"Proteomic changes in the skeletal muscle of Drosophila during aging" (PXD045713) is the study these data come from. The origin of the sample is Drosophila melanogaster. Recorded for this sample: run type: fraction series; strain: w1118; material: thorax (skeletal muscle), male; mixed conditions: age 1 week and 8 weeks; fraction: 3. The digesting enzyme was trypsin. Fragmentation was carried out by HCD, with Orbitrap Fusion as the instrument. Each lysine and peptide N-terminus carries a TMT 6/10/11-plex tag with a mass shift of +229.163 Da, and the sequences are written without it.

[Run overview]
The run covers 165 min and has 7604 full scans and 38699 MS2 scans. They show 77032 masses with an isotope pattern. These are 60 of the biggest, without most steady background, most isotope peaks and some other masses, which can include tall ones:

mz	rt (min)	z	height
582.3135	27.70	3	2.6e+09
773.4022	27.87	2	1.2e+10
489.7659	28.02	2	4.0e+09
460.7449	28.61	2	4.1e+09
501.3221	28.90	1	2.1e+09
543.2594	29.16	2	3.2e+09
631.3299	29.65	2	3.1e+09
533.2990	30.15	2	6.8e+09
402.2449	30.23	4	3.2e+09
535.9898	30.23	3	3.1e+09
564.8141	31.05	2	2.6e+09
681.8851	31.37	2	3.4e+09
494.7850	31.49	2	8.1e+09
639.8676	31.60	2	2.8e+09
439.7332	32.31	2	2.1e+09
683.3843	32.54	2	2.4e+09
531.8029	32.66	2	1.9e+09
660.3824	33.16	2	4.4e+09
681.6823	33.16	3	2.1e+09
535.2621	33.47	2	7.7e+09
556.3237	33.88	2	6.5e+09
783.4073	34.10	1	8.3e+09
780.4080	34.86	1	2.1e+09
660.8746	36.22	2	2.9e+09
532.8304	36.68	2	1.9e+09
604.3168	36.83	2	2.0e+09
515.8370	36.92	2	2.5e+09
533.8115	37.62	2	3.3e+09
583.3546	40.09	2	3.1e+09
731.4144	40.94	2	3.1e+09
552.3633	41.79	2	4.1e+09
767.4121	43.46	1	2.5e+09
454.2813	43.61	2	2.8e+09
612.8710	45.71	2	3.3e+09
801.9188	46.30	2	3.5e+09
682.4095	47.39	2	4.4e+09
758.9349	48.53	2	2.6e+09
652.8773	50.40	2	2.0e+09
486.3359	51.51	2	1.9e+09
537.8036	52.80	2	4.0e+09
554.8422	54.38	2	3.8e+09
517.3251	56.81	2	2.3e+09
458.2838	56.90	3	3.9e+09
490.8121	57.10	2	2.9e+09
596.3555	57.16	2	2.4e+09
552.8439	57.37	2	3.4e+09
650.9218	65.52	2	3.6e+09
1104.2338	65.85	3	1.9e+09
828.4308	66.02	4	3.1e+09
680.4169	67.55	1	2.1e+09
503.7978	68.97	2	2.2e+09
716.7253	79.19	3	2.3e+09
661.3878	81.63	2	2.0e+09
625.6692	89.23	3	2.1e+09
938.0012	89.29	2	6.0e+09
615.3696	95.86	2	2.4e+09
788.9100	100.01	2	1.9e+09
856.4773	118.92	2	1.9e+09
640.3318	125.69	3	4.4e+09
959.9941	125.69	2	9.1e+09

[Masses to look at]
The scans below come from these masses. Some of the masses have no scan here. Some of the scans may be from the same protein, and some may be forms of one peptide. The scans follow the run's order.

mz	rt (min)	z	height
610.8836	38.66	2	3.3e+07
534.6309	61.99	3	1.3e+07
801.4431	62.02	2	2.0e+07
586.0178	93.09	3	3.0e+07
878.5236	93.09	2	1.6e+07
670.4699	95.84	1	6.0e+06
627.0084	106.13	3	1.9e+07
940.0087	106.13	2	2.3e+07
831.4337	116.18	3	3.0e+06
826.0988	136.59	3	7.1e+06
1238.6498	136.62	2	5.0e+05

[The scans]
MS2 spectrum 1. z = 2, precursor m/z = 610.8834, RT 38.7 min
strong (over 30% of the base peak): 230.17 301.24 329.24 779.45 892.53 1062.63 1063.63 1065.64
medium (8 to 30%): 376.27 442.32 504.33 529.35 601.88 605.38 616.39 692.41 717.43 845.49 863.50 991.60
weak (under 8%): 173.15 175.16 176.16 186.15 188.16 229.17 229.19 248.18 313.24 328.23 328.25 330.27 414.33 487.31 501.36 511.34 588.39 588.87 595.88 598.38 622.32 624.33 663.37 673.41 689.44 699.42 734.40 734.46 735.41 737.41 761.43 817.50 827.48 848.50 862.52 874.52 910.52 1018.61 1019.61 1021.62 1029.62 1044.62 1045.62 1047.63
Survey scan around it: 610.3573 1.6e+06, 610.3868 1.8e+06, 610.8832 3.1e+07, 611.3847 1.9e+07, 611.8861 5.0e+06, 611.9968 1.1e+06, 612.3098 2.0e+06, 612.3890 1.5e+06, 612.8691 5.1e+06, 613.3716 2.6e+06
Interpretation: VLSSTQK - 99%
Fragment ions: [(376.27, "y1+"), (504.33, "y2+"), (605.38, "y3+"), (692.41, "y4+"), (779.45, "y5+"), (892.53, "y6+"), (329.24, "b1+"), (442.32, "b2+"), (529.35, "b3+"), (616.39, "b4+"), (717.43, "b5+"), (845.49, "b6+"), (487.31, "y2-NH3+"), (761.43, "y5-H2O+"), (874.52, "y6-H2O+"), (511.34, "b3-H2O+"), (598.38, "b4-H2O+"), (699.42, "b5-H2O+"), (827.48, "b6-H2O+"), (301.24, "a1+"), (414.33, "a2+"), (501.36, "a3+"), (588.39, "a4+"), (689.44, "a5+"), (817.50, "a6+"), (601.88, "p-H2O++"), (230.17, "tag ion")]

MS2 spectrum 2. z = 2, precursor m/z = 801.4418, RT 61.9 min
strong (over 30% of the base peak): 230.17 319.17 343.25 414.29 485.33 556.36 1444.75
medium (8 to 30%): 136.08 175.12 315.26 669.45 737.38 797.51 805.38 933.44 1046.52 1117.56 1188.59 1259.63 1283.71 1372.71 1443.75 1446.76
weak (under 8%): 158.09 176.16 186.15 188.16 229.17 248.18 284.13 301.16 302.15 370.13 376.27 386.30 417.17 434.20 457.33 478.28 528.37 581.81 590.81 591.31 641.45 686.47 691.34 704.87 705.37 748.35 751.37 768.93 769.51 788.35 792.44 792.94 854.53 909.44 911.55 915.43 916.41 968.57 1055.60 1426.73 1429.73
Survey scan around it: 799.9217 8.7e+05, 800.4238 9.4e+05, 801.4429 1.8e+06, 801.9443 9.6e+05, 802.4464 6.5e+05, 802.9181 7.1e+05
Interpretation: LAAALQGGGSLDGSR - 99%
Fragment ions: [(175.12, "y1+"), (319.17, "y3+"), (434.20, "y4+"), (691.34, "y7+"), (748.35, "y8+"), (805.38, "y9+"), (933.44, "y10+"), (1046.52, "y11+"), (1117.56, "y12+"), (1188.59, "y13+"), (1259.63, "y14+"), (343.25, "b1+"), (414.29, "b2+"), (485.33, "b3+"), (556.36, "b4+"), (669.45, "b5+"), (797.51, "b6+"), (854.53, "b7+"), (911.55, "b8+"), (968.57, "b9+"), (1055.60, "b10+"), (1283.71, "b12+"), (158.09, "y1-NH3+"), (301.16, "y3-H2O+"), (302.15, "y3-NH3+"), (417.17, "y4-NH3+"), (788.35, "y9-NH3+"), (915.43, "y10-H2O+"), (916.41, "y10-NH3+"), (315.26, "a1+"), (386.30, "a2+"), (457.33, "a3+"), (528.37, "a4+"), (641.45, "a5+"), (769.51, "a6+"), (792.44, "p-H2O++"), (230.17, "tag ion"), (792.94, "p-H2O++ iso1")]

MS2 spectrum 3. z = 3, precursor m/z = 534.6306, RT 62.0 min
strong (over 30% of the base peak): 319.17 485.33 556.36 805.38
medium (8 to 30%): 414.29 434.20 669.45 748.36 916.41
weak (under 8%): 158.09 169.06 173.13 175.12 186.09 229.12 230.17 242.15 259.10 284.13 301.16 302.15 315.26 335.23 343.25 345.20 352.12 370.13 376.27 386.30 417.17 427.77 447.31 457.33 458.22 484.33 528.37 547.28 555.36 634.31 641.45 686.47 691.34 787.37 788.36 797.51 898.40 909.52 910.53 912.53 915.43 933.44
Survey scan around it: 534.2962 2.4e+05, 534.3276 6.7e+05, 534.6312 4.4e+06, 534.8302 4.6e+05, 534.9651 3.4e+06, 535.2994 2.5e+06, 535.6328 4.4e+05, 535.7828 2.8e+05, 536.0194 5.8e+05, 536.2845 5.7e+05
The same neutral mass as scan 2, at another charge and at about the same time. The peaks in common include that scan's b6+, y1+, y3+, y4+, y7+, y8+, y9+ and y10+.
Interpretation: LAAALQGGGSLDGSR - 99%
Fragment ions: [(175.12, "y1+"), (319.17, "y3+"), (434.20, "y4+"), (547.28, "y5+"), (634.31, "y6+"), (691.34, "y7+"), (748.36, "y8+"), (805.38, "y9+"), (933.44, "y10+"), (343.25, "b1+"), (414.29, "b2+"), (485.33, "b3+"), (556.36, "b4+"), (669.45, "b5+"), (797.51, "b6+"), (158.09, "y1-NH3+"), (301.16, "y3-H2O+"), (302.15, "y3-NH3+"), (417.17, "y4-NH3+"), (787.37, "y9-H2O+"), (788.36, "y9-NH3+"), (915.43, "y10-H2O+"), (916.41, "y10-NH3+"), (458.22, "y10-H2O++"), (315.26, "a1+"), (386.30, "a2+"), (457.33, "a3+"), (528.37, "a4+"), (641.45, "a5+"), (186.09, "internal QG"), (229.12, "internal LD"), (242.15, "internal LQ"), (259.10, "internal GGGS"), (230.17, "tag ion")]

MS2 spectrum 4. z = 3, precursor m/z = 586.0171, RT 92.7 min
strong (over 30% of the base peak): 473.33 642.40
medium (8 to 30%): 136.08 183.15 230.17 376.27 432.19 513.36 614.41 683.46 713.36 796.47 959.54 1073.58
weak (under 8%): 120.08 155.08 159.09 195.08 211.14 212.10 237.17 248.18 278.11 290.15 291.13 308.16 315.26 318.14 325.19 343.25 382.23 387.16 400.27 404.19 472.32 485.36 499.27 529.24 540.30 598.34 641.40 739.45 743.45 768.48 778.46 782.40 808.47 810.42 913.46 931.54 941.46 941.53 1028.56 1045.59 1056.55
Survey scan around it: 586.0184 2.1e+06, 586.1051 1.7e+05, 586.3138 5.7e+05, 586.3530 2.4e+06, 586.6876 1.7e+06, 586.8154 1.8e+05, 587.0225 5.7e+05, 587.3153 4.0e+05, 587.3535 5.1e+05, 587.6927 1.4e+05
Interpretation: LGLEPGYNPLPK - 99%
Fragment ions: [(376.27, "y1+"), (473.33, "y2+"), (237.17, "y2++"), (683.46, "y4+"), (343.25, "b1+"), (400.27, "b2+"), (513.36, "b3+"), (642.40, "b4+"), (739.45, "b5+"), (796.47, "b6+"), (959.54, "b7+"), (1073.58, "b8+"), (778.46, "b6-H2O+"), (941.53, "b7-H2O+"), (1056.55, "b8-NH3+"), (315.26, "a1+"), (485.36, "a3+"), (614.41, "a4+"), (768.48, "a6+"), (931.54, "a7+"), (1045.59, "a8+"), (155.08, "internal PG"), (183.15, "internal PL-CO"), (211.14, "internal PL"), (212.10, "internal NP"), (278.11, "internal YN"), (318.14, "internal PGY"), (325.19, "internal NPL"), (432.19, "internal PGYN"), (529.24, "internal PGYNP"), (136.08, "imm. Y"), (230.17, "tag ion")]

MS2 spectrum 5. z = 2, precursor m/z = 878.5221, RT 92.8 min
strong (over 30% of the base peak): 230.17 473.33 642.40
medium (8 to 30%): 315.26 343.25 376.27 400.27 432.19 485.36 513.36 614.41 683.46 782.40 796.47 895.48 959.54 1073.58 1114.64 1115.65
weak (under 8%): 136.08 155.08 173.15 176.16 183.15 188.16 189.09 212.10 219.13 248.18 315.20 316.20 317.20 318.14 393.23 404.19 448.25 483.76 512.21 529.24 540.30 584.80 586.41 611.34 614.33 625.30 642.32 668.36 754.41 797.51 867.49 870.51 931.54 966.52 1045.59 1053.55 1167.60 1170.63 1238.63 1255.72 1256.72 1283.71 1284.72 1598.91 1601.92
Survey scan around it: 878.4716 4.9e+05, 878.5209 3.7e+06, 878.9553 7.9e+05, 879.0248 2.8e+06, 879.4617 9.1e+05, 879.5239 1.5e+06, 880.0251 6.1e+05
The same neutral mass as scan 4, at another charge and at about the same time. The peaks in common include that scan's b3+, b4+, b6+, b7+, b8+, y1+, y2+ and y4+.
Interpretation: LGLEPGYNPLPK - 99%
Fragment ions: [(376.27, "y1+"), (473.33, "y2+"), (586.41, "y3+"), (683.46, "y4+"), (797.51, "y5+"), (1114.64, "y8+"), (343.25, "b1+"), (400.27, "b2+"), (513.36, "b3+"), (642.40, "b4+"), (796.47, "b6+"), (959.54, "b7+"), (1073.58, "b8+"), (1170.63, "b9+"), (1283.71, "b10+"), (315.26, "a1+"), (485.36, "a3+"), (614.41, "a4+"), (931.54, "a7+"), (1045.59, "a8+"), (1255.72, "a10+"), (155.08, "internal PG"), (212.10, "internal NP"), (318.14, "internal PGY"), (432.19, "internal PGYN"), (529.24, "internal PGYNP"), (642.32, "internal PGYNPL"), (136.08, "imm. Y"), (230.17, "tag ion"), (1115.65, "y8+ iso1"), (1256.72, "a10+ iso1"), (1284.72, "b10+ iso1")]

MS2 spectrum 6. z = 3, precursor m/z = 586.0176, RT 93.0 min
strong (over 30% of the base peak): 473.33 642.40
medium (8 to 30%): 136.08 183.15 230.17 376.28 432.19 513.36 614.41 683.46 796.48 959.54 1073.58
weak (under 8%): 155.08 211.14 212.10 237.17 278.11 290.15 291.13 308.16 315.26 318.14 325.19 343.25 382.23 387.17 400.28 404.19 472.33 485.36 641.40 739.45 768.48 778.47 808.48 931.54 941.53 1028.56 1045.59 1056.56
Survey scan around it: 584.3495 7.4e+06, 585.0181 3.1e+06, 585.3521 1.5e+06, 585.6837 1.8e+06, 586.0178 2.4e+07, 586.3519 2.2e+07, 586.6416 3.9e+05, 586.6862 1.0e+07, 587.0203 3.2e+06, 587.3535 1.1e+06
Same neutral mass as scan 5, at another charge and at about the same time. Shared peaks include scan 5's b3+, b4+, b6+, b7+, b8+, y1+, y2+ and y4+.
Interpretation: LGLEPGYNPLPK - 99%
Fragment ions: [(376.28, "y1+"), (473.33, "y2+"), (237.17, "y2++"), (683.46, "y4+"), (343.25, "b1+"), (400.28, "b2+"), (513.36, "b3+"), (642.40, "b4+"), (739.45, "b5+"), (796.48, "b6+"), (959.54, "b7+"), (1073.58, "b8+"), (778.47, "b6-H2O+"), (941.53, "b7-H2O+"), (1056.56, "b8-NH3+"), (315.26, "a1+"), (485.36, "a3+"), (614.41, "a4+"), (768.48, "a6+"), (931.54, "a7+"), (1045.59, "a8+"), (155.08, "internal PG"), (183.15, "internal PL-CO"), (211.14, "internal PL"), (212.10, "internal NP"), (278.11, "internal YN"), (318.14, "internal PGY"), (325.19, "internal NPL"), (432.19, "internal PGYN"), (136.08, "imm. Y"), (230.17, "tag ion")]

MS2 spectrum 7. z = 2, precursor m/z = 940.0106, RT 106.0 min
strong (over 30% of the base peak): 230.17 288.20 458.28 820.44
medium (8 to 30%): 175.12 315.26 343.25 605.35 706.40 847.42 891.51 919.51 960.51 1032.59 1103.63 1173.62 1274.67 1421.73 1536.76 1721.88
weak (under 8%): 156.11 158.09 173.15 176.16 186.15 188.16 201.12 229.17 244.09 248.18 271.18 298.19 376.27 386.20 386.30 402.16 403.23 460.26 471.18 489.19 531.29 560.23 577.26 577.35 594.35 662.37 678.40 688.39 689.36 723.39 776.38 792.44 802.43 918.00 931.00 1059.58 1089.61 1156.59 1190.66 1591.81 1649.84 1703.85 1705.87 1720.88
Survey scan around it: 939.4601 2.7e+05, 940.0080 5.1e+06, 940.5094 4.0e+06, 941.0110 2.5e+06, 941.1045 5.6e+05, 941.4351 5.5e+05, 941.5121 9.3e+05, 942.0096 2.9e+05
Interpretation: IDFTNVLASGTQDIR - 99%
Fragment ions: [(175.12, "y1+"), (288.20, "y2+"), (403.23, "y3+"), (531.29, "y4+"), (689.36, "y6+"), (776.38, "y7+"), (847.42, "y8+"), (960.51, "y9+"), (1059.58, "y10+"), (1173.62, "y11+"), (1274.67, "y12+"), (1421.73, "y13+"), (1536.76, "y14+"), (343.25, "b1+"), (458.28, "b2+"), (605.35, "b3+"), (706.40, "b4+"), (820.44, "b5+"), (919.51, "b6+"), (1032.59, "b7+"), (1103.63, "b8+"), (1190.66, "b9+"), (1591.81, "b13+"), (158.09, "y1-NH3+"), (271.18, "y2-NH3+"), (386.20, "y3-NH3+"), (1156.59, "y11-NH3+"), (688.39, "b4-H2O+"), (802.43, "b5-H2O+"), (315.26, "a1+"), (577.35, "a3+"), (678.40, "a4+"), (792.44, "a5+"), (891.51, "a6+"), (931.00, "p-H2O++"), (244.09, "internal QD"), (402.16, "internal GTQD"), (230.17, "tag ion")]

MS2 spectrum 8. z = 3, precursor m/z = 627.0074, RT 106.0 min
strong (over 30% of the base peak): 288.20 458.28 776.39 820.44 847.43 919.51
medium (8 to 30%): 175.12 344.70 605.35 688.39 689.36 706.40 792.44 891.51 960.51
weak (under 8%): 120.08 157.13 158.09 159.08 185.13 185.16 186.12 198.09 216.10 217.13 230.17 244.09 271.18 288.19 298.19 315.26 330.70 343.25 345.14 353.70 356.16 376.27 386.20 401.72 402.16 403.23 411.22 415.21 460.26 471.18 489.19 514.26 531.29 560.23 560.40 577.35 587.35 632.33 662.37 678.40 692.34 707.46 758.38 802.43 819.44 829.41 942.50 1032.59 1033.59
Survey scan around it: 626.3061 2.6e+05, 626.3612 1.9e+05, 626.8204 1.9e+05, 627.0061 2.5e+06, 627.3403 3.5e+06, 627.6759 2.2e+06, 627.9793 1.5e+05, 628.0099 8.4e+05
The same neutral mass as scan 7, in a different charge state and at about the same time. Recurring here: that scan's y1+, y2+, y3+, y4+, y6+, y7+, y8+ and y9+.
Interpretation: IDFTNVLASGTQDIR - 99%
Fragment ions: [(175.12, "y1+"), (288.20, "y2+"), (403.23, "y3+"), (531.29, "y4+"), (632.33, "y5+"), (689.36, "y6+"), (776.39, "y7+"), (847.43, "y8+"), (960.51, "y9+"), (343.25, "b1+"), (458.28, "b2+"), (605.35, "b3+"), (706.40, "b4+"), (820.44, "b5+"), (919.51, "b6+"), (1032.59, "b7+"), (158.09, "y1-NH3+"), (271.18, "y2-NH3+"), (386.20, "y3-NH3+"), (514.26, "y4-NH3+"), (758.38, "y7-H2O+"), (829.41, "y8-H2O+"), (942.50, "y9-H2O+"), (688.39, "b4-H2O+"), (802.43, "b5-H2O+"), (315.26, "a1+"), (577.35, "a3+"), (678.40, "a4+"), (792.44, "a5+"), (891.51, "a6+"), (157.13, "internal LA-CO"), (159.08, "internal AS"), (185.13, "internal LA"), (198.09, "internal TN-H2O"), (216.10, "internal TN"), (244.09, "internal QD"), (345.14, "internal TQD"), (402.16, "internal GTQD"), (120.08, "imm. F"), (230.17, "tag ion"), (1033.59, "b7+ iso1")]

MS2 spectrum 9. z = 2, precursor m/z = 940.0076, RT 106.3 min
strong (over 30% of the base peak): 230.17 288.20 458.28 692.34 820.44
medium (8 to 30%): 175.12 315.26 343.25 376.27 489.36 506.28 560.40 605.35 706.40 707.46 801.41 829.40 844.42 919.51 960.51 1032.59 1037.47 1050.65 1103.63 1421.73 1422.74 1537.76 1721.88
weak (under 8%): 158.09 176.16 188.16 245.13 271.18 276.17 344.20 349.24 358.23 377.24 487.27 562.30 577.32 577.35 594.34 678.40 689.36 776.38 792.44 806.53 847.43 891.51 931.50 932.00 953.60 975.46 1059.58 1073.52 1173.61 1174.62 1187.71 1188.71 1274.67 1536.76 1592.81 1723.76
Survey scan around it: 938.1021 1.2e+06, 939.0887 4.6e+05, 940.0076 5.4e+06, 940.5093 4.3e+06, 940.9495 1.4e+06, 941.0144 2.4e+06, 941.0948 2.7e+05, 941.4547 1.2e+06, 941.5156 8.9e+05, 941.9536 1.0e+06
The same neutral mass as scan 8, in a different charge state and at about the same time. Shared peaks include that scan's b6+, b7+, y1+, y2+, y6+, y7+, y8+ and y9+.
Interpretation: IDFTNVLASGTQDIR - 99%
Fragment ions: [(175.12, "y1+"), (288.20, "y2+"), (689.36, "y6+"), (776.38, "y7+"), (847.43, "y8+"), (960.51, "y9+"), (1059.58, "y10+"), (1173.61, "y11+"), (1274.67, "y12+"), (1421.73, "y13+"), (1536.76, "y14+"), (343.25, "b1+"), (458.28, "b2+"), (605.35, "b3+"), (706.40, "b4+"), (820.44, "b5+"), (919.51, "b6+"), (1032.59, "b7+"), (1103.63, "b8+"), (158.09, "y1-NH3+"), (271.18, "y2-NH3+"), (315.26, "a1+"), (577.35, "a3+"), (678.40, "a4+"), (792.44, "a5+"), (891.51, "a6+"), (931.50, "p-NH3++"), (230.17, "tag ion"), (932.00, "p-NH3++ iso1"), (1174.62, "y11+ iso1"), (1422.74, "y13+ iso1"), (1537.76, "y14+ iso1")]
Probably mixed in: FEADHPFVFAIK [z=2] - y1+ 376.27, y2+ 489.36, b2+ 506.28, y3+ 560.40, b3+ 577.32, b4+ 692.34, y4+ 707.46, y5+ 806.53, b5+ 829.40, y6+ 953.60, y7+ 1050.65, b7+ 1073.52, y8+ 1187.71

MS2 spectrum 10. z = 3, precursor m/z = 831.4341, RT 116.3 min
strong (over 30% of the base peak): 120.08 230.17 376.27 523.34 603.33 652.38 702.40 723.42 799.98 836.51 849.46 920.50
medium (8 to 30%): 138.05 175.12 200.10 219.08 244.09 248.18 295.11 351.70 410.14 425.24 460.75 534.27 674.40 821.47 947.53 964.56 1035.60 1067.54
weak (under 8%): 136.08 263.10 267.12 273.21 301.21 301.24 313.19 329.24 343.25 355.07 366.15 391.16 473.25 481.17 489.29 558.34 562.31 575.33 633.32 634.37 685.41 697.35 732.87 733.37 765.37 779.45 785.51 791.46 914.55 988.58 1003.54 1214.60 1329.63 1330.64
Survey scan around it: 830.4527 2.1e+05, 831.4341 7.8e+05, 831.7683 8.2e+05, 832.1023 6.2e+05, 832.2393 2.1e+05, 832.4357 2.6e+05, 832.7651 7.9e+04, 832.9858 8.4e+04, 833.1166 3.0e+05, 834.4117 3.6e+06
Interpretation: ATSNVFAM(+15.99)FDQAQIAEFK - 99%
Fragment ions: [(376.27, "y1+"), (523.34, "y2+"), (652.38, "y3+"), (723.42, "y4+"), (836.51, "y5+"), (964.56, "y6+"), (1035.60, "y7+"), (301.21, "b1+"), (489.29, "b3+"), (603.33, "b4+"), (702.40, "b5+"), (849.46, "b6+"), (920.50, "b7+"), (1067.54, "b8+"), (1214.60, "b9+"), (1329.63, "b10+"), (634.37, "y3-H2O+"), (947.53, "y6-NH3+"), (1003.54, "b8-CH4SO+"), (273.21, "a1+"), (575.33, "a4+"), (674.40, "a5+"), (821.47, "a6+"), (200.10, "internal QA"), (219.08, "internal AM(+15.99)"), (244.09, "internal DQ"), (263.10, "internal FD"), (267.12, "internal M(+15.99)F-CO"), (295.11, "internal M(+15.99)F"), (313.19, "internal AQI"), (366.15, "internal FAM(+15.99)"), (391.16, "internal FDQ"), (410.14, "internal M(+15.99)FD"), (481.17, "internal AM(+15.99)FD"), (120.08, "imm. F"), (230.17, "tag ion"), (1330.64, "b10+ iso1")]

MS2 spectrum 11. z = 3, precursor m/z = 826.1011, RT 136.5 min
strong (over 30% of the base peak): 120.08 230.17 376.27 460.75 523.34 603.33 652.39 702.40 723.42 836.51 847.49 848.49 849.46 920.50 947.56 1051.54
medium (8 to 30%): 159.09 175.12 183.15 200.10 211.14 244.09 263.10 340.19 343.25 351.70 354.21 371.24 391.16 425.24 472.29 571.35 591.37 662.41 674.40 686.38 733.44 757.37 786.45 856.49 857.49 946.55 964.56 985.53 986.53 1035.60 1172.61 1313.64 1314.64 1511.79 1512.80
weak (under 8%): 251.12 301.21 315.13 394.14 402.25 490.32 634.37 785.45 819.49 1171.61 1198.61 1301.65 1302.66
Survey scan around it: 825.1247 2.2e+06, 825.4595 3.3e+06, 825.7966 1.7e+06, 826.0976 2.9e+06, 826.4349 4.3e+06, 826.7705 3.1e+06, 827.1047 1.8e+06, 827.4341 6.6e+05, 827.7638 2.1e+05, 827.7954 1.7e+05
Compared with scan 10, the neutral mass is about 16.00 Da lighter. Recurring here: that scan's b7+, y1+, y2+, y3+, y4+, y5+, y6+ and y7+. Shifted by that mass: scan 10's b8+ to 1051.54, b9+ to 1198.61, b10+ to 1313.64.
Interpretation: ATSNVFAMFDQAQIAEFK - 99%
Fragment ions: [(376.27, "y1+"), (523.34, "y2+"), (652.39, "y3+"), (723.42, "y4+"), (836.51, "y5+"), (964.56, "y6+"), (1035.60, "y7+"), (301.21, "b1+"), (402.25, "b2+"), (603.33, "b4+"), (702.40, "b5+"), (849.46, "b6+"), (920.50, "b7+"), (1051.54, "b8+"), (1198.61, "b9+"), (1313.64, "b10+"), (634.37, "y3-H2O+"), (946.55, "y6-H2O+"), (674.40, "a5+"), (200.10, "internal QA"), (244.09, "internal DQ"), (263.10, "internal FD"), (315.13, "internal DQA"), (391.16, "internal FDQ"), (394.14, "internal MFD"), (120.08, "imm. F"), (230.17, "tag ion"), (947.56, "y6-H2O+ iso1"), (1314.64, "b10+ iso1")]

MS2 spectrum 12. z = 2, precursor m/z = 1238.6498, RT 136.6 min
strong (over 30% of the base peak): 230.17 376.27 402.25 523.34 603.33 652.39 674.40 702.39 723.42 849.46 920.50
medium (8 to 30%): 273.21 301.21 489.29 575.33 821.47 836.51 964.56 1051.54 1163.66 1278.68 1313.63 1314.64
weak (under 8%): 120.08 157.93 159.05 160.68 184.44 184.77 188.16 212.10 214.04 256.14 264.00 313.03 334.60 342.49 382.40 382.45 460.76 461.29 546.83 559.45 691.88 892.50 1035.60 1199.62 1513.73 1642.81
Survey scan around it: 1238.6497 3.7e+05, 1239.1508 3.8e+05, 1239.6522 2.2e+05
Same neutral mass as scan 11, at another charge and at about the same time. Shared peaks include scan 11's b10+, y1+, y2+, y3+, y4+, y5+, y6+ and y7+.
Interpretation: ATSNVFAMFDQAQIAEFK - 99%
Fragment ions: [(376.27, "y1+"), (523.34, "y2+"), (652.39, "y3+"), (723.42, "y4+"), (836.51, "y5+"), (964.56, "y6+"), (1035.60, "y7+"), (1163.66, "y8+"), (1278.68, "y9+"), (301.21, "b1+"), (402.25, "b2+"), (489.29, "b3+"), (603.33, "b4+"), (702.39, "b5+"), (849.46, "b6+"), (920.50, "b7+"), (1051.54, "b8+"), (1313.63, "b10+"), (273.21, "a1+"), (461.29, "a3+"), (575.33, "a4+"), (674.40, "a5+"), (821.47, "a6+"), (892.50, "a7+"), (120.08, "imm. F"), (230.17, "tag ion"), (1314.64, "b10+ iso1")]

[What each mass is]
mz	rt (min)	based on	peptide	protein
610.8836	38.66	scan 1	VLSSTQK	sals
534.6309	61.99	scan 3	LAAALQGGGSLDGSR	sals
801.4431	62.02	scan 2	LAAALQGGGSLDGSR	sals
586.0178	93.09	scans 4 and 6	LGLEPGYNPLPK	LD44914p (Q95TK5)
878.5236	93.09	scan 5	LGLEPGYNPLPK	LD44914p (Q95TK5)
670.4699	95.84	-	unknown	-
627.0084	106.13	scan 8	IDFTNVLASGTQDIR	LD44914p (Q95TK5)
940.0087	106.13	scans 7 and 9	IDFTNVLASGTQDIR	LD44914p (Q95TK5)
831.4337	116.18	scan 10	ATSNVFAM(+15.99)FDQAQIAEFK	sqh
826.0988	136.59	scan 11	ATSNVFAMFDQAQIAEFK	sqh
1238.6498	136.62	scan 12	ATSNVFAMFDQAQIAEFK	sqh

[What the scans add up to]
- Scans 1, 2 and 3: 2 peptides of GH01093p (sals, Q58CJ5). These scans cover residues 378-384 and 666-680 of its 899 residues.
- Scans 4, 5, 6, 7, 8 and 9: 2 peptides of LD44914p (Dmel\CG1635, Q95TK5). These scans cover residues 68-79 and 171-185 of its 448 residues.